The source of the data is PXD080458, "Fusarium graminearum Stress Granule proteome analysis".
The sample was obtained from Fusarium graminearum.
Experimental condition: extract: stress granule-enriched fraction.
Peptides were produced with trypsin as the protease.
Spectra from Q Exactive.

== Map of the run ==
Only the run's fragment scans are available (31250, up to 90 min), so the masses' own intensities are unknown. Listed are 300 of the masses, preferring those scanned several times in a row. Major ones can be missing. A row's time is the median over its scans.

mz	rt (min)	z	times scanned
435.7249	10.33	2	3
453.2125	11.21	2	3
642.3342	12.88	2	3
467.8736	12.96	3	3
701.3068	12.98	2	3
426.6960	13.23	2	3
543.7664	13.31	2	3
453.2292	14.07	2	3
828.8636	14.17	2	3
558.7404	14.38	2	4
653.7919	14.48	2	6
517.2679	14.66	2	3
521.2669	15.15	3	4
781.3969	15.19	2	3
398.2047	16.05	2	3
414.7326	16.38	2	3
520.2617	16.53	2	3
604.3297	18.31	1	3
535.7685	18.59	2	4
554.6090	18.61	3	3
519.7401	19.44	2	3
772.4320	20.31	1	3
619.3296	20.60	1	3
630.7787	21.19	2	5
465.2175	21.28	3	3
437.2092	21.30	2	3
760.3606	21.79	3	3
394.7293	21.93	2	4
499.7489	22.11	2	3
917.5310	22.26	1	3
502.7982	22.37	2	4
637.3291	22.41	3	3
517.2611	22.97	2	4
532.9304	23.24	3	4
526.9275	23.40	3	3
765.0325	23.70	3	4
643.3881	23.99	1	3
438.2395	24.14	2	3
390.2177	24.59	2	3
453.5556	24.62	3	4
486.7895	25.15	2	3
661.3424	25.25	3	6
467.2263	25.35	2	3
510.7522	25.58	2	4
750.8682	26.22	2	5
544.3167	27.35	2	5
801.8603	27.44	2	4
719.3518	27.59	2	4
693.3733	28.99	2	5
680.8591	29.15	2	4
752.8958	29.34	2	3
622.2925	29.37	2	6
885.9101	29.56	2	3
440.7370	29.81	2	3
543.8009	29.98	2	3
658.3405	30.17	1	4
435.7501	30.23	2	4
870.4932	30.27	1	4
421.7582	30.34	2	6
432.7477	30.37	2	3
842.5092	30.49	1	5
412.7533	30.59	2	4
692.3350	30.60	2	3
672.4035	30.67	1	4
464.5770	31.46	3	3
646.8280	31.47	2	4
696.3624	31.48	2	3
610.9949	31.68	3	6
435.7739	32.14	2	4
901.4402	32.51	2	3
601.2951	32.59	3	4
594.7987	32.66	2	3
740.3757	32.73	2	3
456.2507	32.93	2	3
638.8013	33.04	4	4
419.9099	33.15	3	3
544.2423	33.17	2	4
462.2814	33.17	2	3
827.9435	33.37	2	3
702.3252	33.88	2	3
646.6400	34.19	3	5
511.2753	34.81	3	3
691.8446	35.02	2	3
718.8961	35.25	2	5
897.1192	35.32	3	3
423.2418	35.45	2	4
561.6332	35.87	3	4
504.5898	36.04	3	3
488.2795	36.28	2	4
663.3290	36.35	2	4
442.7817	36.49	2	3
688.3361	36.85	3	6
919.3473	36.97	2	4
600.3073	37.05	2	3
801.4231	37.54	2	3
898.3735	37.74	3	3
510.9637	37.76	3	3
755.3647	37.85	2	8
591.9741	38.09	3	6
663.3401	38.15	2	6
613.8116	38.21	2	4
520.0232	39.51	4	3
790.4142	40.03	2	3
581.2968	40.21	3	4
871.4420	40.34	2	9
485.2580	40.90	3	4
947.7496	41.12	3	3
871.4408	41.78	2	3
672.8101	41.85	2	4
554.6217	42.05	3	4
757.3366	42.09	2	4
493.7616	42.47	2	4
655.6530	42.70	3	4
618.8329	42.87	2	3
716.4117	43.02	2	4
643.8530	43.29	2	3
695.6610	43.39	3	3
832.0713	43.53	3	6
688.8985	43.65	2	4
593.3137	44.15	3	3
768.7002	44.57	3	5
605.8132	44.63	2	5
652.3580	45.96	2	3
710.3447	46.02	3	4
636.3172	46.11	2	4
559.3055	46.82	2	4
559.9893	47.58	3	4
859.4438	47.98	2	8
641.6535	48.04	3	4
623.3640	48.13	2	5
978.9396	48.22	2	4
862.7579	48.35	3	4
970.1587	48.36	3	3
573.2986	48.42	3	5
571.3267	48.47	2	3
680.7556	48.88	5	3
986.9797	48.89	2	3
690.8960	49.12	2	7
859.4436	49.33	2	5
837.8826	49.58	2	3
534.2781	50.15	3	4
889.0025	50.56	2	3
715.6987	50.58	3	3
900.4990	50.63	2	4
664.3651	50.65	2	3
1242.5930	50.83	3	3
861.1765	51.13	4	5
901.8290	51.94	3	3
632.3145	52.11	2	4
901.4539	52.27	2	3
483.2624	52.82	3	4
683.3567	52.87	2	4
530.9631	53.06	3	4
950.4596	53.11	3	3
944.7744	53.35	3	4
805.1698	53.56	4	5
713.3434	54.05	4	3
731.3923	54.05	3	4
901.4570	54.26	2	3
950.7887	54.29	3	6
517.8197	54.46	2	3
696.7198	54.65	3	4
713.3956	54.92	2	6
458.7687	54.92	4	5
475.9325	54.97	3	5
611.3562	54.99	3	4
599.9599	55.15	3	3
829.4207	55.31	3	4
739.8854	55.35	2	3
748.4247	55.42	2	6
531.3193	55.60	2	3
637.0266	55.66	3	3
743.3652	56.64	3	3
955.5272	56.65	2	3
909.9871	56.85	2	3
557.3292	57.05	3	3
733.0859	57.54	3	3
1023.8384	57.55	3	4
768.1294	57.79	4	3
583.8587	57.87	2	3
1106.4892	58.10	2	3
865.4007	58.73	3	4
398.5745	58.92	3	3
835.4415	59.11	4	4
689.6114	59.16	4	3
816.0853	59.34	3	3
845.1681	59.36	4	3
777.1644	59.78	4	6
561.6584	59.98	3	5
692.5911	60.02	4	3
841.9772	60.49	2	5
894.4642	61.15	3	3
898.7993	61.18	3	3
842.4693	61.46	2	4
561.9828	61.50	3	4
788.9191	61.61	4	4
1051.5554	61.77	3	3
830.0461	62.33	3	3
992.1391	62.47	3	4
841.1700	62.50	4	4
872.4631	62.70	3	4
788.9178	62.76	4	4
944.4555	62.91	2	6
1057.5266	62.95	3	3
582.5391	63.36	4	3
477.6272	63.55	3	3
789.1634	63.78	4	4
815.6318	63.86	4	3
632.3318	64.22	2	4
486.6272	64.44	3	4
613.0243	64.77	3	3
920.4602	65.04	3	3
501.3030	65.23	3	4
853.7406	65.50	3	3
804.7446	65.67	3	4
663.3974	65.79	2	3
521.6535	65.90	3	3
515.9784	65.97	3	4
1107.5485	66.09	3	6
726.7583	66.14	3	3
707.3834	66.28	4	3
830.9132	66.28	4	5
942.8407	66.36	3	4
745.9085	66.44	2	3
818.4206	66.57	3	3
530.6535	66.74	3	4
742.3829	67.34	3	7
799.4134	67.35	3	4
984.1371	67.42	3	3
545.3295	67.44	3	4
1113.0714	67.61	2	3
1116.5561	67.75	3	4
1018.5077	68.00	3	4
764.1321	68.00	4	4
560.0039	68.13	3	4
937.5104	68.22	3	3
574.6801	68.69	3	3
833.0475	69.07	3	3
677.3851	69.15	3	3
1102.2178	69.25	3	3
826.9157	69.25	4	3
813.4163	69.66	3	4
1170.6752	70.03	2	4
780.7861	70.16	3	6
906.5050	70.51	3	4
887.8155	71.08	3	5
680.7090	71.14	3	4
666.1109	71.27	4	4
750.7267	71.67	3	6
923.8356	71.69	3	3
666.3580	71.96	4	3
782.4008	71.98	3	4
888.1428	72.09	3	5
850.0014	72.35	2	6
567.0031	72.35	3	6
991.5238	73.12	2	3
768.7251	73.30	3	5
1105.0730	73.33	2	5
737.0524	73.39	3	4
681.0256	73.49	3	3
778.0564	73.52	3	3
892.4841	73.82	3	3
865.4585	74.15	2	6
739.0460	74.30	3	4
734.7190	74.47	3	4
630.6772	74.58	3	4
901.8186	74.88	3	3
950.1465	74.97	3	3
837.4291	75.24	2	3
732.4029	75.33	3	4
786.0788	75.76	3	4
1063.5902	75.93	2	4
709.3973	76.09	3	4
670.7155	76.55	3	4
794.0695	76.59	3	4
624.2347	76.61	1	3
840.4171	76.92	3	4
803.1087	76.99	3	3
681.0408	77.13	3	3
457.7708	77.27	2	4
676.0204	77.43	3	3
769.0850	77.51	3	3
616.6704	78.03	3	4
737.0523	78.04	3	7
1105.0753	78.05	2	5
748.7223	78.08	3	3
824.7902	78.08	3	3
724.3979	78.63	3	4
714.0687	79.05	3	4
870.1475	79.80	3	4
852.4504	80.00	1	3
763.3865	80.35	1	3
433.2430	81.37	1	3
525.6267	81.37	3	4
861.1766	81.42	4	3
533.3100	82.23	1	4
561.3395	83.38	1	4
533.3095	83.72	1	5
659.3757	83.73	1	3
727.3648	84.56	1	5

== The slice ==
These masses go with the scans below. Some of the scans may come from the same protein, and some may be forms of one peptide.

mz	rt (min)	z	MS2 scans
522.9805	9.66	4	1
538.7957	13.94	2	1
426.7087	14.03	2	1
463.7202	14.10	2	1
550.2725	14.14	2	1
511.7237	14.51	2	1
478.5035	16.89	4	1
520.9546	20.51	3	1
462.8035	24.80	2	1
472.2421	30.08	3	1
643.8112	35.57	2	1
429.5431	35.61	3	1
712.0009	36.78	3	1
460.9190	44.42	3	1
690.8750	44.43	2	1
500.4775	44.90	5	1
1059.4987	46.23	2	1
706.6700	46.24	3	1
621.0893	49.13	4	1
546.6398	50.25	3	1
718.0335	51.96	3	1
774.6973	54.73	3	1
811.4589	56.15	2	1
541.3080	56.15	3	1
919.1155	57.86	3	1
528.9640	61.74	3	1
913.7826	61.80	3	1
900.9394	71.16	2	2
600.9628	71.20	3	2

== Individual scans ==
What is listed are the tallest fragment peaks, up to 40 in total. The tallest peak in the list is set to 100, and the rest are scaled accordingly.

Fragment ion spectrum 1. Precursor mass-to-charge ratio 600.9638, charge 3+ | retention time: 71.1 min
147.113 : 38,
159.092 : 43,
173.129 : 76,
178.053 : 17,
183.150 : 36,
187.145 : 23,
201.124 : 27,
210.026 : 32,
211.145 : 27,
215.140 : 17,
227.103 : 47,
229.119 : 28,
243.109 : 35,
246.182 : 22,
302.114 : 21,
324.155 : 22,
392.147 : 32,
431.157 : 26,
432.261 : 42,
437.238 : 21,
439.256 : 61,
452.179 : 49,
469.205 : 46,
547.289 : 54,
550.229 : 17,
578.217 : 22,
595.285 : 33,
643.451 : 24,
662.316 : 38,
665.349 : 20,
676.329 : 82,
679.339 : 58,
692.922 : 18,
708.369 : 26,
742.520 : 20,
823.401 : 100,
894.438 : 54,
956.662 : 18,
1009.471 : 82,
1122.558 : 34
Ions assigned: 823.401 y(6), 676.329 y(5), 1009.471 y(8), 439.256 PLLD internal, 679.339 b(7), 547.289 y(4), 894.438 y(7), 452.179 b(5)-NH3, 227.103 PE internal, 469.205 b(5), 159.092 imm. W, 432.261 y(3), 662.316 b(7)-NH3, 147.113 y(1), 183.150 PL-CO internal, 243.109 b(3), 1122.558 y(9), 595.285 p-NH3^3, 392.147 FED internal, 229.119 LD internal, 201.124 LD-CO internal, 211.145 PL internal, 431.157 EDW internal, 246.182 y(2), 324.155 PEP internal, 302.114 DW internal, 437.238 PEPL internal, 665.349 PEPLLD internal
Suggested sequence: AGNPEPLLDAFEDWVK (prob. 0.99)
From: DHHA2 domain-containing protein (FUG_LOCUS89272, A0A4E9DNE1, Gibberella zeae)

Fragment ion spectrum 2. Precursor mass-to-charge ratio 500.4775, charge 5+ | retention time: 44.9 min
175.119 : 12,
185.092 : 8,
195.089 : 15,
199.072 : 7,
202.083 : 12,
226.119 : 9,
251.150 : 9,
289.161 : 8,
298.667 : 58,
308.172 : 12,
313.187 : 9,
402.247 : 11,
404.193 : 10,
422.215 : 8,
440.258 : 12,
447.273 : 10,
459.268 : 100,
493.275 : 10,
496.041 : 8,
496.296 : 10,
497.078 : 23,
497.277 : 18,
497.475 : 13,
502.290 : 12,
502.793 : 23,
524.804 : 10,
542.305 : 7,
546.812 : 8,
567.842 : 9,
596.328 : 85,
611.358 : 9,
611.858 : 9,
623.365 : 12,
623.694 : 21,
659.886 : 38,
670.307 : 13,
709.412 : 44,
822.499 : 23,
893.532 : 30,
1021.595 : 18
Ions assigned: 459.268 y(4), 596.328 y(5), 298.667 y(5)^2, 709.412 y(6), 659.886 y(12)^2, 893.532 y(8), 822.499 y(7), 497.078 p-NH3^5, 502.793 y(9)-NH3^2, 623.694 y(17)^3 13C, 1021.595 y(9), 497.277 p-NH3^5 13C, 195.089 GH internal, 497.475 p-NH3^5 13C2, 308.172 LGH internal, 202.083 SN internal, 440.258 y(12)^3, 623.365 y(17)^3, 175.119 y(1), 402.247 y(3), 447.273 y(8)^2, 404.193 b(8)-H2O^2, 611.358 y(11)^2, 611.858 y(11)^2 13C, 567.842 y(10)^2, 313.187 KPS internal, 251.150 HL internal, 422.215 NLGH internal, 185.092 PS internal, 289.161 y(2), 199.072 b(2)-NH3
Suggested sequence: QSTSNLGHLNKPSIQALIHGLNR (prob. 0.99)
From: MPN domain-containing protein (FUG_LOCUS258136, A0A2H3HNF8, Gibberella zeae)

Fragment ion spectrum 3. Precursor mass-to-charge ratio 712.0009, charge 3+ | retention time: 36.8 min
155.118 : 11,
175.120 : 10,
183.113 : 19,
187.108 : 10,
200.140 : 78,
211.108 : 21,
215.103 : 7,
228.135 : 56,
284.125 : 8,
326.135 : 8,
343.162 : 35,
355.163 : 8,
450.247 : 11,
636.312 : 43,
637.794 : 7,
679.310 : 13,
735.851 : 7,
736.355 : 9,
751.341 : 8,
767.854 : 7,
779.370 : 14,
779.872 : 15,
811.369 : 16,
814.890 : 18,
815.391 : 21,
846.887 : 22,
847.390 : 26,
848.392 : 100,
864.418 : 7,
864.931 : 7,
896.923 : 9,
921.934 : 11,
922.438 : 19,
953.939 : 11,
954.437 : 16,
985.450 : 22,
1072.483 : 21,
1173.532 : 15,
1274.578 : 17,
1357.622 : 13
Ions assigned: 848.392 y(7), 200.140 a(2), 228.135 b(2), 636.312 y(5), 343.162 b(3), 847.390 y(15)^2 13C, 846.887 y(15)^2, 985.450 y(8), 211.108 b(2)-NH3, 1072.483 y(9), 815.391 y(15)-CH4SO^2 13C, 922.438 y(17)-CH4SO^2 13C, 814.890 y(15)-CH4SO^2, 1274.578 y(11), 811.369 y(14)^2, 954.437 y(17)^2 13C, 779.872 y(14)-CH4SO^2 13C, 1173.532 y(10), 779.370 y(14)-CH4SO^2, 1357.622 y(12)-CH4SO, 450.247 y(3), 921.934 y(17)-CH4SO^2, 953.939 y(17)^2, 175.120 y(1), 187.108 DV-CO internal, 736.355 y(13)-CH4SO^2 13C, 751.341 y(6), 326.135 b(3)-NH3, 215.103 DV internal, 637.794 y(11)^2, 767.854 y(13)^2, 735.851 y(13)-CH4SO^2
Suggested sequence: NLDVASIM(ox)TTSHPDGEFQR (prob. 0.99)
From: DHHA2 domain-containing protein (FUG_LOCUS89272, A0A4E9DNE1, Gibberella zeae)

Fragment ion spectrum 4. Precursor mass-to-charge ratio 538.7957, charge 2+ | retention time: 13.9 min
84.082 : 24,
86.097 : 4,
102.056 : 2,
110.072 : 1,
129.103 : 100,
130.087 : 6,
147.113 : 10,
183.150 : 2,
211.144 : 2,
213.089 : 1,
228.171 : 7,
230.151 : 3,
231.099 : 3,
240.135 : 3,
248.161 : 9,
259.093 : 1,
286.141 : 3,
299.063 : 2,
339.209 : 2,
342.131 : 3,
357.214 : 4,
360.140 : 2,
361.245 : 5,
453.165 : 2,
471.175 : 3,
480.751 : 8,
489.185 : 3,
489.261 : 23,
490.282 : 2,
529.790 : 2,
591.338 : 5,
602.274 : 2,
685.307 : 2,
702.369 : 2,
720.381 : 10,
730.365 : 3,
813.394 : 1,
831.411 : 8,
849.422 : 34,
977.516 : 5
Ions assigned: 129.103 y(1)-H2O, 849.422 y(7), 84.082 imm. K-NH3, 489.261 y(8)^2, 147.113 y(1), 720.381 y(6), 248.161 y(2), 480.751 y(8)-NH3^2, 831.411 y(7)-H2O, 228.171 b(2), 130.087 y(1)-NH3, 591.338 y(5), 361.245 y(3), 977.516 y(8), 86.097 imm. L/I, 357.214 b(3), 342.131 EET-H2O internal, 489.185 EETE internal, 231.099 ET internal, 230.151 y(2)-H2O, 360.140 EET internal, 702.369 y(6)-H2O, 102.056 imm. E, 211.144 b(2)-NH3, 529.790 p-H2O^2, 213.089 ET-H2O internal, 259.093 EE internal
Suggested sequence: VKEETELTK (prob. 0.99)
From: MPN domain-containing protein (FUG_LOCUS258136, A0A2H3HNF8, Gibberella zeae)

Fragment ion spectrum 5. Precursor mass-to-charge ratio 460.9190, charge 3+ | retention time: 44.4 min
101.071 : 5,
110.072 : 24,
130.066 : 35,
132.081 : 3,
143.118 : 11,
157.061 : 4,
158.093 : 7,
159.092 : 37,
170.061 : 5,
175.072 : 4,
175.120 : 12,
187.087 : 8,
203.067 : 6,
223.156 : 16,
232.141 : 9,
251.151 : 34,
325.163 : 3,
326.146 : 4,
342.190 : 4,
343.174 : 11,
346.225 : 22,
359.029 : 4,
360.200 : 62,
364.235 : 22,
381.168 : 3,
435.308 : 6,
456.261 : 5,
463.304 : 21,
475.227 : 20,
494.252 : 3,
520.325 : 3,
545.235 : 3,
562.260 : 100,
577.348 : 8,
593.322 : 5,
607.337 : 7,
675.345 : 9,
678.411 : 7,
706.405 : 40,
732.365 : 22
Ions assigned: 562.260 y(5), 360.200 y(3), 706.405 b(6), 159.092 imm. W, 251.151 b(2), 110.072 imm. H, 732.365 y(7), 364.235 b(3), 346.225 b(3)-H2O, 463.304 b(4), 475.227 y(4), 223.156 a(2), 175.120 y(1), 343.174 y(3)-NH3, 675.345 y(6), 232.141 y(2), 158.093 y(1)-NH3, 678.411 a(6), 203.067 SD internal, 435.308 a(4), 456.261 LVWG internal, 101.071 imm. Q, 342.190 y(3)-H2O, 175.072 SD-CO internal, 545.235 y(5)-NH3
Suggested sequence: HLLVWGISDQGR (prob. 0.99)
From: DHHA2 domain-containing protein (FUG_LOCUS89272, A0A4E9DNE1, Gibberella zeae)

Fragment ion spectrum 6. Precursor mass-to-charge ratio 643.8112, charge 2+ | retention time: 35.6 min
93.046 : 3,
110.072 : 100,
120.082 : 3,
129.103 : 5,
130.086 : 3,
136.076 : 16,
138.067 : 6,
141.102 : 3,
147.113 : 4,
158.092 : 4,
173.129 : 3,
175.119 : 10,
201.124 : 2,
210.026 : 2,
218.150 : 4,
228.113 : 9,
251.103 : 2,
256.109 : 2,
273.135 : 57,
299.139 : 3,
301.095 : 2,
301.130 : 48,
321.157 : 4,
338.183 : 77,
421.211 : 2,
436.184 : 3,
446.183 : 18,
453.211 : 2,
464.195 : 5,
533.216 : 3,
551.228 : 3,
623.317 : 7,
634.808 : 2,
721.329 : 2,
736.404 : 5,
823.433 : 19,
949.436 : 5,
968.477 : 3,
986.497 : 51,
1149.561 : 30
Ions assigned: 110.072 imm. H, 338.183 y(2), 273.135 a(2), 986.497 y(8), 301.130 b(2), 1149.561 y(9), 823.433 y(7), 446.183 b(3)-H2O, 136.076 imm. Y, 175.119 y(1), 623.317 y(5), 736.404 y(6), 464.195 b(3), 949.436 b(8), 321.157 y(2)-NH3, 158.092 y(1)-NH3, 533.216 b(4)-H2O, 436.184 y(3)-NH3, 173.129 SI-CO internal, 551.228 b(4), 968.477 y(8)-H2O, 421.211 YSIG internal, 201.124 SI internal, 634.808 p-H2O^2, 251.103 YS internal, 453.211 y(3), 721.329 b(6)
Suggested sequence: HYYSIGIDYR (prob. 0.99)
From: MPN domain-containing protein (FUG_LOCUS258136, A0A2H3HNF8, Gibberella zeae)

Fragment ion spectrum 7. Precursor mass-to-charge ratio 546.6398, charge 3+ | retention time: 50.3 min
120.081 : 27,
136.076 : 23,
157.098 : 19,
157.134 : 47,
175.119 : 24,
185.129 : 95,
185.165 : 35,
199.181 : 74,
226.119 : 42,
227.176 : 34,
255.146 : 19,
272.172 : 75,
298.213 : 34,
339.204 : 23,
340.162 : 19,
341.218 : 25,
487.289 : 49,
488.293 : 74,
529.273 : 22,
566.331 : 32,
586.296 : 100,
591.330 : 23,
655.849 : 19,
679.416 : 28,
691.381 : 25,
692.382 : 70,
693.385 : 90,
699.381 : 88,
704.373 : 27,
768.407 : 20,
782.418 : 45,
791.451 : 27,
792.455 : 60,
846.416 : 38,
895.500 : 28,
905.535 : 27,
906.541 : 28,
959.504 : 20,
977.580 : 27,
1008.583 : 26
Ions assigned: 586.296 y(5), 699.381 y(6), 272.172 y(2), 199.181 a(2), 782.418 y(7)-CH4SO, 846.416 y(7), 227.176 b(2), 566.331 b(5), 679.416 b(6), 895.500 y(8)-CH4SO, 1008.583 y(9)-CH4SO, 341.218 b(3), 175.119 y(1), 339.204 PQL internal, 529.273 y(4), 959.504 y(8), 255.146 y(2)-NH3, 340.162 NPQ internal
Suggested sequence: LINPQLLM(ox)LGQEPR (prob. 0.99)
From: MPN domain-containing protein (FUG_LOCUS258136, A0A2H3HNF8, Gibberella zeae)

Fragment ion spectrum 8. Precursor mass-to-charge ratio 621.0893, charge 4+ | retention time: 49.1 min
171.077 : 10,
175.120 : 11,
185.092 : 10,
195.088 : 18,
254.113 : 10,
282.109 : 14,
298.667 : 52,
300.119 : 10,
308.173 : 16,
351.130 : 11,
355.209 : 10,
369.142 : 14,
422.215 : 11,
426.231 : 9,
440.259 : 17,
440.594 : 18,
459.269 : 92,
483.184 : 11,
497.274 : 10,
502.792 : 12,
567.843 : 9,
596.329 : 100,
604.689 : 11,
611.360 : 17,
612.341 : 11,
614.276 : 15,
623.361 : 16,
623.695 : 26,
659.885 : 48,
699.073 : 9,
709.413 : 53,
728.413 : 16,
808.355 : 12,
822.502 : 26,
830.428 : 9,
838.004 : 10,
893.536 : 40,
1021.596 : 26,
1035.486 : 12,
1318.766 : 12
Against scan 2, this peptide measures about 17.02 Da lighter. The peaks in common include scan 2's y(7), y(8), y(9), y(10)^2, y(11)^2, y(12)^2, y(12)^3 and y(17)^3.
Ions assigned: 596.329 y(5), 459.269 y(4), 709.413 y(6), 298.667 y(5)^2, 659.885 y(12)^2, 893.536 y(8), 822.502 y(7), 1021.596 y(9), 623.695 y(17)^3 13C, 440.594 y(12)^3 13C, 195.088 GH internal, 611.360 y(11)^2, 440.259 y(12)^3, 623.361 y(17)^3, 308.173 LGH internal, 614.276 b(6), 369.142 b(4)-H2O, 282.109 b(3)-H2O, 502.792 y(9)-NH3^2, 808.355 b(8), 1318.766 y(12), 1035.486 b(10), 175.120 y(1), 422.215 NLGH internal, 483.184 b(5)-H2O, 300.119 b(3), 355.209 y(6)^2, 171.077 a(2), 185.092 PS internal, 497.274 PSIQA internal, 567.843 y(10)^2, 830.428 b(16)^2, 699.073 y(19)^3
Suggested sequence: (pyro)-QSTSNLGHLNKPSIQALIHGLNR (prob. 0.99)
From: MPN domain-containing protein (FUG_LOCUS258136, A0A2H3HNF8, Gibberella zeae)

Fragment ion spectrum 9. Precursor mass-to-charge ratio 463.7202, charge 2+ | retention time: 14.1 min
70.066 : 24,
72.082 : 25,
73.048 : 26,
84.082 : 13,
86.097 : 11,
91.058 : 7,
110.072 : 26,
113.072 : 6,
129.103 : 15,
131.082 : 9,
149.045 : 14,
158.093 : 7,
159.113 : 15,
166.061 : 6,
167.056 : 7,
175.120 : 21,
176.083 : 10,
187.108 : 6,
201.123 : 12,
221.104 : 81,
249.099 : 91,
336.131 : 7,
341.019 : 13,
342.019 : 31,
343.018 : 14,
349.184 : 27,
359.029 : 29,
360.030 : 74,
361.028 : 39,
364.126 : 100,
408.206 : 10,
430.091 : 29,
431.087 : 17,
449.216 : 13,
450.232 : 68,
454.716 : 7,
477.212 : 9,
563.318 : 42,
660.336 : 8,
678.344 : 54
Ions assigned: 364.126 b(3), 249.099 b(2), 221.104 a(2), 450.232 y(4), 678.344 y(6), 563.318 y(5), 349.184 y(3), 110.072 imm. H, 175.120 y(1), 449.216 a(4), 86.097 imm. L/I, 408.206 y(7)^2, 477.212 b(4), 660.336 y(6)-H2O, 454.716 p-H2O^2, 336.131 a(3), 158.093 y(1)-NH3
Suggested sequence: (pyro)-QHDLTSSR (prob. 0.99)
From: DHHA2 domain-containing protein (FUG_LOCUS89272, A0A4E9DNE1, Gibberella zeae)

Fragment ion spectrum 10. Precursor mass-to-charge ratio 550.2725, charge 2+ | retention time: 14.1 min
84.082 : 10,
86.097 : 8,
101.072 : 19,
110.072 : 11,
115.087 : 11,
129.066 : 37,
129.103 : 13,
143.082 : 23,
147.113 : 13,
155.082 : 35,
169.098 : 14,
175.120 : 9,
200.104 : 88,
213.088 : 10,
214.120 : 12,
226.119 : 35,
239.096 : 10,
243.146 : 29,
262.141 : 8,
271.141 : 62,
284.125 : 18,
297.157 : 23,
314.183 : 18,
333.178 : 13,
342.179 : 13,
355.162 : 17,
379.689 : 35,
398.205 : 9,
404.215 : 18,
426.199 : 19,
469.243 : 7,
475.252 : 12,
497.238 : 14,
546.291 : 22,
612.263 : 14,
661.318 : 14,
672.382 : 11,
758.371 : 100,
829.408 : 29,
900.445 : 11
Ions assigned: 758.371 y(8), 200.104 b(3), 271.141 b(4), 129.066 b(2), 379.689 y(8)^2, 243.146 a(4), 829.408 y(9), 143.082 AA internal, 546.291 y(6), 101.072 a(2), 426.199 PDAAA internal, 404.215 y(4), 314.183 a(5), 284.125 APD internal, 355.162 AAPD internal, 497.238 PDAAAA internal, 169.098 AP internal, 661.318 y(7), 147.113 y(1), 342.179 b(5), 333.178 y(3), 129.103 y(1)-H2O, 214.120 AAA internal, 475.252 y(5), 115.087 AA-CO internal, 900.445 y(10), 213.088 PD internal, 84.082 imm. K-NH3, 262.141 y(2)
Suggested sequence: GAAAAPDAAAADK (prob. 0.99)
From: Glutaredoxin domain-containing protein (FUG_LOCUS257710, A0A2H3FW35, Gibberella zeae)

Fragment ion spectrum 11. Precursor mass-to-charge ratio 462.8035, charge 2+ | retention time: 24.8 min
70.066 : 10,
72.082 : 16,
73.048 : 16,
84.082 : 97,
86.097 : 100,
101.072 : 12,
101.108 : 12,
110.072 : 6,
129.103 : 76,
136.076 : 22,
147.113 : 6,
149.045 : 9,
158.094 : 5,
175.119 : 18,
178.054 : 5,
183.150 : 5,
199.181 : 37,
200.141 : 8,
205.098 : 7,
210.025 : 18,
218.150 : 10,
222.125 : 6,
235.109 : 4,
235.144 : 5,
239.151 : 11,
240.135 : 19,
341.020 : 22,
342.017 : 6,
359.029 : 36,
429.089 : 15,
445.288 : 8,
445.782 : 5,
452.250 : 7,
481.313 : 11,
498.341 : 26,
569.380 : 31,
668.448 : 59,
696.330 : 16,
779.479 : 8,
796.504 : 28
Ions assigned: 86.097 imm. L/I, 84.082 imm. K-NH3, 668.448 y(6), 569.380 y(5), 796.504 y(7), 498.341 y(4), 240.135 b(2)-NH3, 175.119 y(1), 72.082 imm. V, 101.072 imm. Q, 101.108 a(1), 481.313 y(4)-NH3, 239.151 b(2)-H2O, 70.066 imm. P, 779.479 y(7)-NH3, 158.094 y(1)-NH3
Suggested sequence: KQVAPLLR (prob. 0.99)
From: DHHA2 domain-containing protein (FUG_LOCUS89272, A0A4E9DNE1, Gibberella zeae)

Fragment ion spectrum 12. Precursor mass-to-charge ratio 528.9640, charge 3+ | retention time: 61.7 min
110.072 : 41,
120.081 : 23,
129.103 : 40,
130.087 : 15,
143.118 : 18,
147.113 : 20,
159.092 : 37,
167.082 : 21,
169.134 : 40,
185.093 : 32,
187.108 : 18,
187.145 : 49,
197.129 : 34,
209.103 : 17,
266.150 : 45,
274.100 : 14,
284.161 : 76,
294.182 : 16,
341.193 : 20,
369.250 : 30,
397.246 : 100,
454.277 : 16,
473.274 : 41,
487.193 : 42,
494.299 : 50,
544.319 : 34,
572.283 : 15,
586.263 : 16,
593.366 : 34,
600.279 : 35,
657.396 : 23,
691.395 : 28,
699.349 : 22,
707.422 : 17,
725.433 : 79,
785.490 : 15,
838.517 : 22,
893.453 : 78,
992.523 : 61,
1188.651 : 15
Ions assigned: no assignments
Suggested sequence: not identified

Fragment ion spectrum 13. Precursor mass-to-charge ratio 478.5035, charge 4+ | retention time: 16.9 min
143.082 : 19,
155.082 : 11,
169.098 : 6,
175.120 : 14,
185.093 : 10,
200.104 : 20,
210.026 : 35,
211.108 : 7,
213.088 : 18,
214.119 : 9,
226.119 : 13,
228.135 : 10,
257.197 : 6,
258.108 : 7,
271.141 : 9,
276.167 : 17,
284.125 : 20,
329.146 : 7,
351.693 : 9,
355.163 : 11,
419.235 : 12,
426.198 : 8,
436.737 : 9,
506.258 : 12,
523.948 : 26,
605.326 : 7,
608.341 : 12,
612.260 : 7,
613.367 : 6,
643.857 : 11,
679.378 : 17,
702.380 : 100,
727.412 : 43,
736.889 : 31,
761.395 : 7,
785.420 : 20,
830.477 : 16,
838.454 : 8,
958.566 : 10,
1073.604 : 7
Compared with scan 10, this peptide measures about 811.45 Da heavier. Recurring here: scan 10's b(3) and b(4). Moved by the same mass, divided by the ion's charge: scan 10's y(1) to 958.566 (y(8) here), y(2) to 1073.604 (y(9) here), y(8)^2 to 785.420 (y(15)^2 here).
Ions assigned: 702.380 y(6), 736.889 y(14)^2, 523.948 y(15)^3, 284.125 APD internal, 785.420 y(15)^2, 200.104 b(3), 143.082 AA internal, 213.088 PD internal, 679.378 y(13)^2, 276.167 y(2), 830.477 y(7), 175.120 y(1), 506.258 y(4), 608.341 y(11)^2, 643.857 y(12)^2, 355.163 AAPD internal, 958.566 y(8), 185.093 PD-CO internal, 214.119 AAA internal, 271.141 b(4), 351.693 y(6)^2, 426.198 PDAAA internal, 329.146 DAAA internal, 1073.604 y(9), 605.326 y(5), 258.108 DAA internal, 169.098 AP internal, 257.197 KK internal
Suggested sequence: GAAAAPDAAAADKKPVTETR (prob. 0.99)
From: Glutaredoxin domain-containing protein (FUG_LOCUS257710, A0A2H3FW35, Gibberella zeae)

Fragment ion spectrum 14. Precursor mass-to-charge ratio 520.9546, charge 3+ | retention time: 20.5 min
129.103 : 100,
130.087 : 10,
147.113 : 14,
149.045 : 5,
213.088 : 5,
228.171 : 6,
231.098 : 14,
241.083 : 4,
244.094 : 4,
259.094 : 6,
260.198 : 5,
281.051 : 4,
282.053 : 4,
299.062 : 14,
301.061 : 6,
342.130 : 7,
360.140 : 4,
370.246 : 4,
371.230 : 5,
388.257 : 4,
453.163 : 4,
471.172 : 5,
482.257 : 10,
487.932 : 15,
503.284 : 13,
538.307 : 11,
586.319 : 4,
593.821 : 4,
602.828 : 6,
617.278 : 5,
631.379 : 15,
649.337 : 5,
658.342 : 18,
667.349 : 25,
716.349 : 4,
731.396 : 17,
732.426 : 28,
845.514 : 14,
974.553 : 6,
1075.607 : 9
Relative to scan 4, this peptide measures about 484.27 Da heavier. Shared peaks include scan 4's b(2) and y(1). Shifted by that mass, divided by the ion's charge: that scan's y(2) to 732.426 (y(6) here), y(3) to 845.514 (y(7) here), y(5) to 1075.607 (y(9) here), y(8)^2 to 731.396 (y(12)^2 here).
Ions assigned: 129.103 y(1)-H2O, 732.426 y(6), 667.349 y(11)^2, 658.342 y(11)-H2O^2, 731.396 y(12)^2, 487.932 y(12)^3, 631.379 y(5), 845.514 y(7), 231.098 ET internal, 147.113 y(1), 503.284 y(4), 538.307 y(9)^2, 130.087 y(1)-NH3, 1075.607 y(9), 342.130 EET-H2O internal, 974.553 y(8), 602.828 y(10)^2, 259.094 EE internal, 228.171 b(2), 371.230 y(3)-NH3, 260.198 y(2), 213.088 ET-H2O internal, 241.083 EE-H2O internal, 593.821 y(10)-H2O^2, 716.349 b(6), 388.257 y(3), 244.094 DQ internal, 360.140 EET internal, 370.246 y(3)-H2O
Suggested sequence: VKEETELTKDQLK (prob. 0.99)
From: MPN domain-containing protein (FUG_LOCUS258136, A0A2H3HNF8, Gibberella zeae)

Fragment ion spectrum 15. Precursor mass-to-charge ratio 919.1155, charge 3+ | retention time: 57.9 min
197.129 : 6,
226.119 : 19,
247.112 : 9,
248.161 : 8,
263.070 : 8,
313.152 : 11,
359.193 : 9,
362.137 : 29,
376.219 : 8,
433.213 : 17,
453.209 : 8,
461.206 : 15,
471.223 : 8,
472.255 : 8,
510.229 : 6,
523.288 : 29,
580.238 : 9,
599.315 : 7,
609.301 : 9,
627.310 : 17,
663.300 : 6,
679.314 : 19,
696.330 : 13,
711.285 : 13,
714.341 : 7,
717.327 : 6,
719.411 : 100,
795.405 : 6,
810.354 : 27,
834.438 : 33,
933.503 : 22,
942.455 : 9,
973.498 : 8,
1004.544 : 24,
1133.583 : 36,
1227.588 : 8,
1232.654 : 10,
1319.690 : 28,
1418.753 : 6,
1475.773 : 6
Ions assigned: 719.411 y(6), 1133.583 y(10), 834.438 y(7), 523.288 y(4), 362.137 b(3), 1319.690 y(12), 810.354 b(7), 1004.544 y(9), 933.503 y(8), 226.119 PQ internal, 679.314 b(6), 433.213 a(4), 461.206 b(4), 313.152 PQS internal, 1232.654 y(11), 247.112 b(2), 359.193 y(3)-NH3, 248.161 y(2), 376.219 y(3), 973.498 y(19)^2, 471.223 PQSGT internal, 263.070 M(ox)D internal, 472.255 PVFQ internal, 1418.753 y(13), 1475.773 y(14), 197.129 PV internal
Suggested sequence: VM(ox)DVFAMPQSGTGVSVEAVDPVFQTK (prob. 0.99)
From: MPN domain-containing protein (FUG_LOCUS258136, A0A2H3HNF8, Gibberella zeae)

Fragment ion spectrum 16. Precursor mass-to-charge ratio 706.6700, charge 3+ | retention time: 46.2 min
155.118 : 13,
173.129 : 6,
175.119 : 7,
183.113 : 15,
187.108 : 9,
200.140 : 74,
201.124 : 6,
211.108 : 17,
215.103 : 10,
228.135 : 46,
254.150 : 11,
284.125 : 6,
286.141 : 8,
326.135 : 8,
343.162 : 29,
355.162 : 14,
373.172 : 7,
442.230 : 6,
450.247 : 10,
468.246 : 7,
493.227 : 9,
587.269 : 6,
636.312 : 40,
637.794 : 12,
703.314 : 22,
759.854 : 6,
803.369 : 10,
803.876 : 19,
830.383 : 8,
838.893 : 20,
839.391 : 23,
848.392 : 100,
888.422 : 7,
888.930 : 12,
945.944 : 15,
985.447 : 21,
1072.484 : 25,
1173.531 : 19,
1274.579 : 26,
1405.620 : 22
Against scan 3, the neutral mass is about 15.99 Da lighter. Recurring here: scan 3's y(3), y(5), y(7), y(8), y(9), y(10), y(11) and y(11)^2. Moved by the same mass, divided by the ion's charge: scan 3's y(13)^2 to 759.854, y(14)^2 to 803.369, y(15)^2 to 838.893, y(17)^2 to 945.944.
Ions assigned: 848.392 y(7), 200.140 a(2), 228.135 b(2), 636.312 y(5), 343.162 b(3), 1274.579 y(11), 1072.484 y(9), 839.391 y(15)^2 13C, 703.314 y(12)^2, 1405.620 y(12), 985.447 y(8), 838.893 y(15)^2, 1173.531 y(10), 803.876 y(14)^2 13C, 211.108 b(2)-NH3, 183.113 SI-H2O internal, 945.944 y(17)^2, 637.794 y(11)^2, 888.930 y(16)^2 13C, 450.247 y(3), 215.103 DV internal, 803.369 y(14)^2, 187.108 DV-CO internal, 493.227 y(8)^2, 326.135 b(3)-NH3, 830.383 y(7)-H2O, 286.141 DVA internal, 373.172 DVAS internal, 175.119 y(1), 888.422 y(16)^2, 442.230 b(4), 587.269 y(10)^2, 201.124 SI internal, 759.854 y(13)^2, 173.129 SI-CO internal
Suggested sequence: NLDVASIMTTSHPDGEFQR (prob. 0.99)
From: DHHA2 domain-containing protein (FUG_LOCUS89272, A0A4E9DNE1, Gibberella zeae)

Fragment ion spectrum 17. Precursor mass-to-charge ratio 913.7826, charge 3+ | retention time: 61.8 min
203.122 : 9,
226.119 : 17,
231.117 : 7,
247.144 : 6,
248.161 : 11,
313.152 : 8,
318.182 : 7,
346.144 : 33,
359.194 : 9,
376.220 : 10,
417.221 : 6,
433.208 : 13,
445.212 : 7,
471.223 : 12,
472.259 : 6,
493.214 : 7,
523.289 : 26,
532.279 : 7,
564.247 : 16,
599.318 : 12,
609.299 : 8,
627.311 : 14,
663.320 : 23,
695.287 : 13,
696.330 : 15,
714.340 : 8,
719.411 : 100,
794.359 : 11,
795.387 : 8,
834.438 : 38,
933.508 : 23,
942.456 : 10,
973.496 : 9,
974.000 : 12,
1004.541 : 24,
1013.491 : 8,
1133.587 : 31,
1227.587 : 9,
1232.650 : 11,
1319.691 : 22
Against scan 15, the neutral mass is about 16.00 Da lighter. The peaks in common include scan 15's y(6), y(7), y(8), y(9), y(10), y(11), y(12) and y(19)^2. Moved by the same mass: scan 15's b(2) to 231.117, b(3) to 346.144, b(4) to 445.212, b(6) to 663.320, b(7) to 794.359.
Ions assigned: 719.411 y(6), 834.438 y(7), 346.144 b(3), 1133.587 y(10), 523.289 y(4), 1004.541 y(9), 663.320 b(6), 933.508 y(8), 1319.691 y(12), 226.119 PQ internal, 433.208 DVFA internal, 974.000 y(19)^2 13C, 471.223 PQSGT internal, 1232.650 y(11), 794.359 b(7), 248.161 y(2), 376.220 y(3), 359.194 y(3)-NH3, 203.122 a(2), 973.496 y(19)^2, 313.152 PQS internal, 493.214 MDVF internal, 318.182 VFA internal, 231.117 b(2), 445.212 b(4), 417.221 a(4), 472.259 PVFQ internal, 247.144 VF internal
Suggested sequence: VMDVFAMPQSGTGVSVEAVDPVFQTK (prob. 0.99)
From: MPN domain-containing protein (FUG_LOCUS258136, A0A2H3HNF8, Gibberella zeae)

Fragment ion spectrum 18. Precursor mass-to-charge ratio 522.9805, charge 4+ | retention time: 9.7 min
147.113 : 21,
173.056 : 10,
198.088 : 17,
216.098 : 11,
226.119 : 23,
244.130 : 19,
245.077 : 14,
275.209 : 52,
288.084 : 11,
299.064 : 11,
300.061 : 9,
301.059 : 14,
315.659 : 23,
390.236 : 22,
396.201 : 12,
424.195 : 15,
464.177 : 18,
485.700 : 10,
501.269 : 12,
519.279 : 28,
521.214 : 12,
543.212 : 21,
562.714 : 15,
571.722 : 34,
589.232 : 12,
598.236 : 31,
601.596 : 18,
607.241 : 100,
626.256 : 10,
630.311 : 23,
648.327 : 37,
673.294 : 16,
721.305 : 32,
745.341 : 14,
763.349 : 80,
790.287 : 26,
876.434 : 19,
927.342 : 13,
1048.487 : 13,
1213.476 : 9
Ions assigned: 607.241 b(13)^2, 763.349 y(6), 275.209 y(2), 648.327 y(5), 598.236 b(13)-H2O^2, 519.279 y(4), 315.659 y(5)-H2O^2, 630.311 y(5)-H2O, 390.236 y(3), 147.113 y(1), 244.130 DK internal, 876.434 y(7), 601.596 y(16)^3, 198.088 b(3)-H2O, 673.294 y(19)^3, 424.195 b(5), 245.077 DE internal, 745.341 y(6)-H2O, 1048.487 y(9), 396.201 a(5), 501.269 y(4)-H2O, 521.214 b(11)^2, 216.098 b(3), 288.084 DGD internal, 626.256 b(7), 173.056 DG internal, 1213.476 b(13)
Suggested sequence: AGSAHSDKDGDGDIDEEDKK (prob. 0.99)
From: Glutaredoxin domain-containing protein (FUG_LOCUS257710, A0A2H3FW35, Gibberella zeae)

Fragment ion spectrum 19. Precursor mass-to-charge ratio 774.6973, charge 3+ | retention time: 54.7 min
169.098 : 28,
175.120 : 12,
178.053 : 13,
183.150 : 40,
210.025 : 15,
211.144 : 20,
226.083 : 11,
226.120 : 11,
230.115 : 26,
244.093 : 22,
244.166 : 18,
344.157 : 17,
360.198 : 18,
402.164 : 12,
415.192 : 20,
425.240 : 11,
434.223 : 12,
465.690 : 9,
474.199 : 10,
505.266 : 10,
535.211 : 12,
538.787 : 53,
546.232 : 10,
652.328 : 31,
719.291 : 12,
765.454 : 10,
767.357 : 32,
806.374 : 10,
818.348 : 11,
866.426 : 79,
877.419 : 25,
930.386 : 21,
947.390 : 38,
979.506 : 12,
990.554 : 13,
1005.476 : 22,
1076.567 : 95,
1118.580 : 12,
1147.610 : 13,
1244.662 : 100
Ions assigned: 1244.662 y(12), 1076.567 y(10), 866.426 y(8), 538.787 y(10)^2, 183.150 PI-CO internal, 947.390 b(9), 767.357 y(7), 652.328 y(6), 169.098 PA internal, 230.115 b(2), 244.093 NE internal, 415.192 b(4), 211.144 PI internal, 344.157 b(3), 1147.610 y(11), 402.164 SANE internal, 434.223 y(4), 979.506 y(9), 226.083 NE-H2O internal, 425.240 PIVD internal, 818.348 b(8), 546.232 b(5), 505.266 y(5)
Suggested sequence: TQNAMSANEMPAPIVDFATGEK (prob. 0.99)
From: Glutaredoxin domain-containing protein (FUG_LOCUS257710, A0A2H3FW35, Gibberella zeae)

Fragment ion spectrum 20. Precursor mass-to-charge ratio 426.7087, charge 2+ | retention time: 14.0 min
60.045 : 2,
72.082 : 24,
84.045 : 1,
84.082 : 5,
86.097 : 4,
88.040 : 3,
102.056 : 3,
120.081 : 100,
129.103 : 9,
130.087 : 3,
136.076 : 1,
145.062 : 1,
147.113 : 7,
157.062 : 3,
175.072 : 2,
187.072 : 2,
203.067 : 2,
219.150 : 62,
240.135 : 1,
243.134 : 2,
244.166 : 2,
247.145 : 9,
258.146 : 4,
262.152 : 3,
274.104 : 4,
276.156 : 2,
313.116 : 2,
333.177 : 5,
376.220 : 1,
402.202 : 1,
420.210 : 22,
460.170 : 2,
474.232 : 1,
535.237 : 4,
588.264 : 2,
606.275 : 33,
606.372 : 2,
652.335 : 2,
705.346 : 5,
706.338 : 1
Ions assigned: 120.081 imm. F, 219.150 a(2), 606.275 y(6), 72.082 imm. V, 420.210 y(4), 129.103 y(1)-H2O, 247.145 b(2), 147.113 y(1), 705.346 y(7), 333.177 y(3), 84.082 imm. K-NH3, 258.146 y(2)-H2O, 535.237 y(5), 274.104 ADS internal, 130.087 y(1)-NH3, 88.040 imm. D, 102.056 imm. E, 276.156 y(2), 187.072 AD internal, 175.072 DS-CO internal, 60.045 imm. S, 588.264 y(6)-H2O, 203.067 DS internal, 84.045 imm. E-H2O, 402.202 y(4)-H2O, 145.062 SG internal
Suggested sequence: FVADSGEK (prob. 0.99)
From: DHHA2 domain-containing protein (FUG_LOCUS89272, A0A4E9DNE1, Gibberella zeae)

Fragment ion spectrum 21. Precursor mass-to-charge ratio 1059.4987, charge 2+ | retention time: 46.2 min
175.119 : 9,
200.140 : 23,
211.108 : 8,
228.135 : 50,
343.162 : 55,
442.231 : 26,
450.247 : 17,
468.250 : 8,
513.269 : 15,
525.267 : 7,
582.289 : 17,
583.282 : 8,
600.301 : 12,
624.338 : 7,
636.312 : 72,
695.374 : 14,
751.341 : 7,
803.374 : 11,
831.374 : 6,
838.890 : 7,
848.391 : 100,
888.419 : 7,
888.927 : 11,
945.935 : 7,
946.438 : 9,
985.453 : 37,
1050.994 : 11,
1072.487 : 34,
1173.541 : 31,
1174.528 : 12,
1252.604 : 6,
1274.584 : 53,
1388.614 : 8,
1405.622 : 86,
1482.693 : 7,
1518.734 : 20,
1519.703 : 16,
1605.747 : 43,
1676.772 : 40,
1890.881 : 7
The same neutral mass as scan 16, at another charge and at about the same time. Recurring here: that scan's y(9), y(10), y(11), y(12), y(14)^2, y(15)^2, y(16)^2 and y(17)^2.
Ions assigned: 848.391 y(7), 1405.622 y(12), 636.312 y(5), 343.162 b(3), 1274.584 y(11), 228.135 b(2), 1605.747 y(14), 1676.772 y(15), 985.453 y(8), 1072.487 y(9), 1173.541 y(10), 442.231 b(4), 200.140 a(2), 582.289 b(6)-H2O, 450.247 y(3), 513.269 b(5), 695.374 b(7)-H2O, 600.301 b(6), 888.927 y(16)^2 13C, 803.374 y(14)^2, 1050.994 p-NH3^2, 946.438 y(17)^2 13C, 175.119 y(1), 211.108 b(2)-NH3, 888.419 y(16)^2, 1890.881 y(17), 751.341 y(6), 1482.693 b(14), 945.935 y(17)^2, 838.890 y(15)^2, 831.374 y(7)-NH3, 1252.604 b(12)-H2O
Suggested sequence: NLDVASIMTTSHPDGEFQR (prob. 0.99)
From: DHHA2 domain-containing protein (FUG_LOCUS89272, A0A4E9DNE1, Gibberella zeae)

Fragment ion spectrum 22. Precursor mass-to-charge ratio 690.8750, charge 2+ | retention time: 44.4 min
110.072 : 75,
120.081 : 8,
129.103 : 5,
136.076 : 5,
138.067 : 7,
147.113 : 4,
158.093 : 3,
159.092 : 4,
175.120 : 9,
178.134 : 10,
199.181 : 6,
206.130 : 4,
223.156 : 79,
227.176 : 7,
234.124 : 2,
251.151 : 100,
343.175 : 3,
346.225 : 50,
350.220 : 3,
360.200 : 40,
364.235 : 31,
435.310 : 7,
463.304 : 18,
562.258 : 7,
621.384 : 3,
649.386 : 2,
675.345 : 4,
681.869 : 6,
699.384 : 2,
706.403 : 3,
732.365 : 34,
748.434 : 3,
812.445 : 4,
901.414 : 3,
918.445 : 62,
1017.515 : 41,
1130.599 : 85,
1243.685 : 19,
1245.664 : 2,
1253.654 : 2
Same neutral mass as scan 5, in a different charge state and at about the same time. The peaks in common include scan 5's b(3), b(4), b(6), y(1), y(3), y(5), y(6) and y(7).
Ions assigned: 251.151 b(2), 1130.599 y(10), 223.156 a(2), 110.072 imm. H, 918.445 y(8), 346.225 b(3)-H2O, 1017.515 y(9), 360.200 y(3), 732.365 y(7), 364.235 b(3), 1243.685 y(11), 463.304 b(4), 175.120 y(1), 227.176 LL internal, 562.258 y(5), 435.310 a(4), 199.181 LL-CO internal, 681.869 p-H2O^2, 675.345 y(6), 159.092 imm. W, 158.093 y(1)-NH3, 901.414 y(8)-NH3, 343.175 y(3)-NH3, 706.403 b(6), 649.386 b(5)
Suggested sequence: HLLVWGISDQGR (prob. 0.99)
From: DHHA2 domain-containing protein (FUG_LOCUS89272, A0A4E9DNE1, Gibberella zeae)

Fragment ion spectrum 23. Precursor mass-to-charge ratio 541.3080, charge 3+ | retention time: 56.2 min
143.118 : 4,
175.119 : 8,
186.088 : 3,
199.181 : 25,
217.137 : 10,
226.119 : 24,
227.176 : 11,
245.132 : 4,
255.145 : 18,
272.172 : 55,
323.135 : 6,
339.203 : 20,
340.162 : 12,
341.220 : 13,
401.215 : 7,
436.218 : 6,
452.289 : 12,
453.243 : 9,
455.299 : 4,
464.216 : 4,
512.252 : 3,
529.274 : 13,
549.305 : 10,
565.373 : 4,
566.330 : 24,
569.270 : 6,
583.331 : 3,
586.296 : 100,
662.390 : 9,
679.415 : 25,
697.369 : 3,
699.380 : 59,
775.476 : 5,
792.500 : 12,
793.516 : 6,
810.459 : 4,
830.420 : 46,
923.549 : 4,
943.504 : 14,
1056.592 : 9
Against scan 7, this peptide measures about 16.00 Da lighter. The peaks in common include that scan's b(3), b(5), b(6), y(1), y(2), y(4), y(5) and y(6). Shifted by that mass: scan 7's y(7) to 830.420, y(8) to 943.504.
Ions assigned: 586.296 y(5), 699.380 y(6), 272.172 y(2), 830.420 y(7), 679.415 b(6), 199.181 a(2), 566.330 b(5), 226.119 PQ internal, 339.203 PQL internal, 255.145 y(2)-NH3, 943.504 y(8), 529.274 y(4), 341.220 b(3), 452.289 PQLL internal, 340.162 NPQ internal, 792.500 b(7), 227.176 b(2), 549.305 b(5)-NH3, 217.137 LM-CO internal, 453.243 INPQ internal, 1056.592 y(9), 662.390 b(6)-NH3, 175.119 y(1), 401.215 y(3), 569.270 y(5)-NH3, 775.476 b(7)-NH3, 923.549 b(8), 245.132 LM internal, 186.088 GQ internal, 583.331 PQLLM internal, 512.252 y(4)-NH3
Suggested sequence: LINPQLLMLGQEPR (prob. 0.99)
From: MPN domain-containing protein (FUG_LOCUS258136, A0A2H3HNF8, Gibberella zeae)

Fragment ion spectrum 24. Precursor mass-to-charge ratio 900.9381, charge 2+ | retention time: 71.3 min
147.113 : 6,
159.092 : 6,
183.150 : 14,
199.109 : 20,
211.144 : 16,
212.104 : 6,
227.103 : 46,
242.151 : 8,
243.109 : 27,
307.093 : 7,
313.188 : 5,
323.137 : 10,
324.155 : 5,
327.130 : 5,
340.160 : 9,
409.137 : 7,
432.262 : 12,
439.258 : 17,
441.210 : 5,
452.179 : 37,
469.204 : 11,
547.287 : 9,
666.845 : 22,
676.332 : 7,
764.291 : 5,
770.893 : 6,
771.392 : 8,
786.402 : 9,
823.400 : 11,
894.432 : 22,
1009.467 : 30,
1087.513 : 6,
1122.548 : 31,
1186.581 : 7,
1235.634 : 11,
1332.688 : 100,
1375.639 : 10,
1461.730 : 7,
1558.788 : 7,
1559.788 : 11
The same neutral mass as scan 1, at another charge and at about the same time. Recurring here: that scan's y(1), y(3), y(4), y(5), y(6), y(7), y(8) and y(9).
Ions assigned: 1332.688 y(11), 227.103 PE internal, 452.179 b(5)-NH3, 1122.548 y(9), 1009.467 y(8), 243.109 b(3), 666.845 y(11)^2, 894.432 y(7), 199.109 PE-CO internal, 439.258 PLLD internal, 211.144 PL internal, 183.150 PL-CO internal, 432.262 y(3), 469.204 b(5), 1235.634 y(10), 823.400 y(6), 1559.788 y(13) 13C, 323.137 b(4)-NH3, 340.160 b(4), 547.287 y(4), 771.392 y(13)-H2O^2 13C, 676.332 y(5), 1558.788 y(13), 1461.730 y(12), 770.893 y(13)-H2O^2, 212.104 NP internal, 147.113 y(1), 159.092 imm. W, 324.155 PEP internal, 441.210 a(5)
Suggested sequence: AGNPEPLLDAFEDWVK (prob. 0.90)
From: DHHA2 domain-containing protein (FUG_LOCUS89272, A0A4E9DNE1, Gibberella zeae)

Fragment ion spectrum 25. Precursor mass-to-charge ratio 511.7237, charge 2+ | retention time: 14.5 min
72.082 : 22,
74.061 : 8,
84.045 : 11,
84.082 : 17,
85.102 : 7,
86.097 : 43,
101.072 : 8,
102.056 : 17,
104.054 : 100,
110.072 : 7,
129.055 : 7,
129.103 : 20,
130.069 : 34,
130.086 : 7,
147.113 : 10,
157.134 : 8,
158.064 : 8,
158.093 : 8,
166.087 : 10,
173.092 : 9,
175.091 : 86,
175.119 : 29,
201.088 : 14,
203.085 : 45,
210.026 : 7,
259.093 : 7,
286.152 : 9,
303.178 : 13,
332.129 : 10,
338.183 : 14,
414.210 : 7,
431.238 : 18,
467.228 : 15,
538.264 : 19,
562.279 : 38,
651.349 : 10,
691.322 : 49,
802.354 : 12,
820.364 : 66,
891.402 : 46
Ions assigned: 104.054 imm. M, 175.091 a(2), 820.364 y(6), 691.322 y(5), 891.402 y(7), 203.085 b(2), 562.279 y(4), 175.119 y(1), 431.238 y(3), 102.056 imm. E, 201.088 AE internal, 303.178 y(2), 802.354 y(6)-H2O, 84.045 imm. E-H2O, 332.129 b(3), 173.092 AE-CO internal, 286.152 y(2)-NH3, 101.072 imm. Q, 158.093 y(1)-NH3, 259.093 EE internal, 414.210 y(3)-NH3
Suggested sequence: MAEEMQQR (prob. 0.99)
From: Glutaredoxin domain-containing protein (FUG_LOCUS257710, A0A2H3FW35, Gibberella zeae)

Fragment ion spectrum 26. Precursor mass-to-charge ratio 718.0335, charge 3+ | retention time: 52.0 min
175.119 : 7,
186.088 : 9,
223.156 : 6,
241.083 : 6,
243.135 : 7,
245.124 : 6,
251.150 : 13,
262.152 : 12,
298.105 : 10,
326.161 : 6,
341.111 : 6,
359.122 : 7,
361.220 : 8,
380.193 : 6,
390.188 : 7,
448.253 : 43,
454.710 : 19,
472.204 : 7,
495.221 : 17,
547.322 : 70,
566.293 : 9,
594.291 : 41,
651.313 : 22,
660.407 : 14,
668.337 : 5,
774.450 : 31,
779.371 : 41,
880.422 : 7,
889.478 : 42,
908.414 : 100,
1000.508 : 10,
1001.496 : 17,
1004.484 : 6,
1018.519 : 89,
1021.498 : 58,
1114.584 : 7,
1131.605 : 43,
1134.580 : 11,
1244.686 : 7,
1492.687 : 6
Ions assigned: 908.414 b(8), 1018.519 y(9), 547.322 y(5), 1021.498 b(9), 448.253 y(4), 1131.605 y(10), 889.478 y(8), 779.371 b(7), 594.291 b(5), 774.450 y(7), 651.313 b(6), 454.710 b(8)^2, 495.221 b(4), 1001.496 y(9)-NH3, 660.407 y(6), 251.150 b(2), 262.152 y(2), 1134.580 b(10), 1000.508 y(9)-H2O, 186.088 GQ internal, 566.293 a(5), 361.220 y(3), 175.119 y(1), 472.204 IEDN internal, 1244.686 y(11), 880.422 a(8), 1114.584 y(10)-NH3, 390.188 b(7)^2, 243.135 LE internal, 359.122 EDN internal, 341.111 EDN-H2O internal, 223.156 a(2), 326.161 b(6)^2, 245.124 y(2)-NH3, 1492.687 b(13), 380.193 b(3)
Suggested sequence: HLEDVGQELIEDNIVSVSR (prob. 0.99)
From: MPN domain-containing protein (FUG_LOCUS258136, A0A2H3HNF8, Gibberella zeae)

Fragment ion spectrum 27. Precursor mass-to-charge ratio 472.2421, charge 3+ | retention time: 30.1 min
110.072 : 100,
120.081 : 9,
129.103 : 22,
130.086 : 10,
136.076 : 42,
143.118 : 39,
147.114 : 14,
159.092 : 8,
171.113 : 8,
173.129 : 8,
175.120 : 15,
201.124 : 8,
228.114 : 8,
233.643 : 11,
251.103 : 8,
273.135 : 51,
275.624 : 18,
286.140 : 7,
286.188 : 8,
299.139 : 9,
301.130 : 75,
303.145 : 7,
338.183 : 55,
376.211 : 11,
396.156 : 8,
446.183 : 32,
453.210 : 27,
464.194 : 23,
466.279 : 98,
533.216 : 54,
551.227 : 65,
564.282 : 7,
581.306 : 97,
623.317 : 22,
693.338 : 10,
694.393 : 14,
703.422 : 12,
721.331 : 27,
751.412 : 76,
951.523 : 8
Relative to scan 6, this peptide measures about 128.10 Da heavier. Recurring here: scan 6's b(2), b(3), b(4) and b(6). Shifted by that mass: scan 6's y(2) to 466.279 (y(3) here), y(3) to 581.306 (y(4) here), y(5) to 751.412 (y(6) here), y(7) to 951.523 (y(8) here).
Ions assigned: 110.072 imm. H, 466.279 y(3), 581.306 y(4), 751.412 y(6), 301.130 b(2), 551.227 b(4), 533.216 b(4)-H2O, 273.135 a(2), 136.076 imm. Y, 143.118 IG-CO internal, 446.183 b(3)-H2O, 721.331 b(6), 464.194 b(3), 129.103 y(1)-H2O, 147.114 y(1), 694.393 y(5), 233.643 y(3)^2, 376.211 y(6)^2, 693.338 a(6), 130.086 y(1)-NH3, 251.103 YS internal, 173.129 SI-CO internal, 286.188 y(2)-NH3, 201.124 SI internal, 951.523 y(8), 171.113 IG internal, 564.282 y(4)-NH3, 286.140 GID internal
Suggested sequence: HYYSIGIDYRK (prob. 0.99)
From: MPN domain-containing protein (FUG_LOCUS258136, A0A2H3HNF8, Gibberella zeae)

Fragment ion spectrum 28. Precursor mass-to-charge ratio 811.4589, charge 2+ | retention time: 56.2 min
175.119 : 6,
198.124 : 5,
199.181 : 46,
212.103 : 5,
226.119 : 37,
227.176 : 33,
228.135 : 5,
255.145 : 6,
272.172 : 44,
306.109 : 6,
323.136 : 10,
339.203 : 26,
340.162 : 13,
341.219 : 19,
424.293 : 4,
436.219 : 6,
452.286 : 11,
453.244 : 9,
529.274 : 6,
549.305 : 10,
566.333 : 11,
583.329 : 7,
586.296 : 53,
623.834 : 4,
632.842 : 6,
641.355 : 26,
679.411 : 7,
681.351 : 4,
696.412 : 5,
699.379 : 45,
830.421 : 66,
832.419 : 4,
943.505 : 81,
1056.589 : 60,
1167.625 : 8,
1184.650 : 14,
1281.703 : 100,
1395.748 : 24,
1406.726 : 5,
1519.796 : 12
Same neutral mass as scan 23, at another charge and at about the same time. The peaks in common include that scan's y(1), y(2), y(4), y(5), y(6), y(7), y(8) and y(9).
Ions assigned: 1281.703 y(11), 943.505 y(8), 830.421 y(7), 1056.589 y(9), 586.296 y(5), 199.181 a(2), 699.379 y(6), 272.172 y(2), 226.119 PQ internal, 227.176 b(2), 339.203 PQL internal, 641.355 y(11)^2, 1395.748 y(12), 341.219 b(3), 1184.650 y(10), 340.162 NPQ internal, 452.286 PQLL internal, 566.333 b(5), 549.305 b(5)-NH3, 453.244 INPQ internal, 1167.625 y(10)-NH3, 679.411 b(6), 583.329 PQLLM internal, 529.274 y(4), 255.145 y(2)-NH3, 632.842 y(11)-NH3^2, 175.119 y(1), 198.124 PQ-CO internal, 228.135 IN internal, 696.412 PQLLML internal, 212.103 NP internal
Suggested sequence: LINPQLLMLGQEPR (prob. 0.99)
From: MPN domain-containing protein (FUG_LOCUS258136, A0A2H3HNF8, Gibberella zeae)

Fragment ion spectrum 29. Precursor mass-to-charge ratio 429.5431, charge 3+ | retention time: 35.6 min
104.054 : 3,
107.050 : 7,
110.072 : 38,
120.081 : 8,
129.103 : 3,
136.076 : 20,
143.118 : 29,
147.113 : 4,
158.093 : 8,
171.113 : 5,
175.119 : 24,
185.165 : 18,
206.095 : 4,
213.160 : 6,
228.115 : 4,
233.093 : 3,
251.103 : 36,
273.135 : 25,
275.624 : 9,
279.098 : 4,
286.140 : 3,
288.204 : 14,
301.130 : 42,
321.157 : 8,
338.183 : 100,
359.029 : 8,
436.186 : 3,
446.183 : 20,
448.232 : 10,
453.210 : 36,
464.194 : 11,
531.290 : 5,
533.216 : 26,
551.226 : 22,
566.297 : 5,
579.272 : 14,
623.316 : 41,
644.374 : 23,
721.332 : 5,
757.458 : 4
The same neutral mass as scan 6, at another charge and at about the same time. Recurring here: that scan's b(2), b(3), b(4), b(6), y(1), y(2), y(3) and y(5).
Ions assigned: 338.183 y(2), 301.130 b(2), 623.316 y(5), 110.072 imm. H, 453.210 y(3), 251.103 YS internal, 143.118 IG-CO internal, 533.216 b(4)-H2O, 273.135 a(2), 175.119 y(1), 551.226 b(4), 136.076 imm. Y, 446.183 b(3)-H2O, 464.194 b(3), 158.093 y(1)-NH3, 321.157 y(2)-NH3, 171.113 IG internal, 566.297 y(4), 721.332 b(6), 279.098 DY internal, 286.140 GID internal, 436.186 y(3)-NH3, 233.093 YS-H2O internal
Suggested sequence: HYYSIGIDYR (prob. 0.99)
From: MPN domain-containing protein (FUG_LOCUS258136, A0A2H3HNF8, Gibberella zeae)

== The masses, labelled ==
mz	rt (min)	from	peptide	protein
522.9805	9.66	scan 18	AGSAHSDKDGDGDIDEEDKK	Glutaredoxin domain-containing protein (A0A2H3FW35)
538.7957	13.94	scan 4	VKEETELTK	MPN domain-containing protein (A0A2H3HNF8)
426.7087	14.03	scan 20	FVADSGEK	DHHA2 domain-containing protein (A0A4E9DNE1)
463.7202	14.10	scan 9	(pyro)-QHDLTSSR	DHHA2 domain-containing protein (A0A4E9DNE1)
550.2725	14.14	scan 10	GAAAAPDAAAADK	Glutaredoxin domain-containing protein (A0A2H3FW35)
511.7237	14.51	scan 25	MAEEMQQR	Glutaredoxin domain-containing protein (A0A2H3FW35)
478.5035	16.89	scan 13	GAAAAPDAAAADKKPVTETR	Glutaredoxin domain-containing protein (A0A2H3FW35)
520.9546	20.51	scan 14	VKEETELTKDQLK	MPN domain-containing protein (A0A2H3HNF8)
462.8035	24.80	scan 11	KQVAPLLR	DHHA2 domain-containing protein (A0A4E9DNE1)
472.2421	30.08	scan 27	HYYSIGIDYRK	MPN domain-containing protein (A0A2H3HNF8)
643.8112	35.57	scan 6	HYYSIGIDYR	MPN domain-containing protein (A0A2H3HNF8)
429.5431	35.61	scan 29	HYYSIGIDYR	MPN domain-containing protein (A0A2H3HNF8)
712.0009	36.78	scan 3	NLDVASIM(ox)TTSHPDGEFQR	DHHA2 domain-containing protein (A0A4E9DNE1)
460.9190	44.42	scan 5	HLLVWGISDQGR	DHHA2 domain-containing protein (A0A4E9DNE1)
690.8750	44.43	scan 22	HLLVWGISDQGR	DHHA2 domain-containing protein (A0A4E9DNE1)
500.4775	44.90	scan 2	QSTSNLGHLNKPSIQALIHGLNR	MPN domain-containing protein (A0A2H3HNF8)
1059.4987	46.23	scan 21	NLDVASIMTTSHPDGEFQR	DHHA2 domain-containing protein (A0A4E9DNE1)
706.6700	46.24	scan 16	NLDVASIMTTSHPDGEFQR	DHHA2 domain-containing protein (A0A4E9DNE1)
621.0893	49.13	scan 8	(pyro)-QSTSNLGHLNKPSIQALIHGLNR	MPN domain-containing protein (A0A2H3HNF8)
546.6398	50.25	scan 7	LINPQLLM(ox)LGQEPR	MPN domain-containing protein (A0A2H3HNF8)
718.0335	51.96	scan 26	HLEDVGQELIEDNIVSVSR	MPN domain-containing protein (A0A2H3HNF8)
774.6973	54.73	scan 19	TQNAMSANEMPAPIVDFATGEK	Glutaredoxin domain-containing protein (A0A2H3FW35)
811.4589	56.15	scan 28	LINPQLLMLGQEPR	MPN domain-containing protein (A0A2H3HNF8)
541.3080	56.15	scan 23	LINPQLLMLGQEPR	MPN domain-containing protein (A0A2H3HNF8)
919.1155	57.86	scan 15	VM(ox)DVFAMPQSGTGVSVEAVDPVFQTK	MPN domain-containing protein (A0A2H3HNF8)
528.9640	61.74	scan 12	unassigned	-
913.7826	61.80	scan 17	VMDVFAMPQSGTGVSVEAVDPVFQTK	MPN domain-containing protein (A0A2H3HNF8)
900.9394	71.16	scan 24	AGNPEPLLDAFEDWVK	DHHA2 domain-containing protein (A0A4E9DNE1)
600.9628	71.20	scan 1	AGNPEPLLDAFEDWVK	DHHA2 domain-containing protein (A0A4E9DNE1)

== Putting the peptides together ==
- Scans 1, 3, 5, 9, 11, 16, 20, 21, 22 and 24: 6 peptides of DHHA2 domain-containing protein (FUG_LOCUS89272, A0A4E9DNE1, Gibberella zeae). These scans cover residues 283-298, 301-331, 337-344 and 367-382 of its 388 residues.
- Scans 2, 4, 6, 7, 8, 14, 15, 17, 23, 26, 27, 28 and 29: 8 peptides of MPN domain-containing protein (FUG_LOCUS258136, A0A2H3HNF8, Gibberella zeae). These scans cover residues 72-97, 165-212, 262-274 and 286-304 of its 337 residues.
- Scans 10, 13, 18, 19 and 25: 5 peptides of Glutaredoxin domain-containing protein (FUG_LOCUS257710, A0A2H3FW35, Gibberella zeae). These scans cover residues 46-95 and 145-164 of its 283 residues.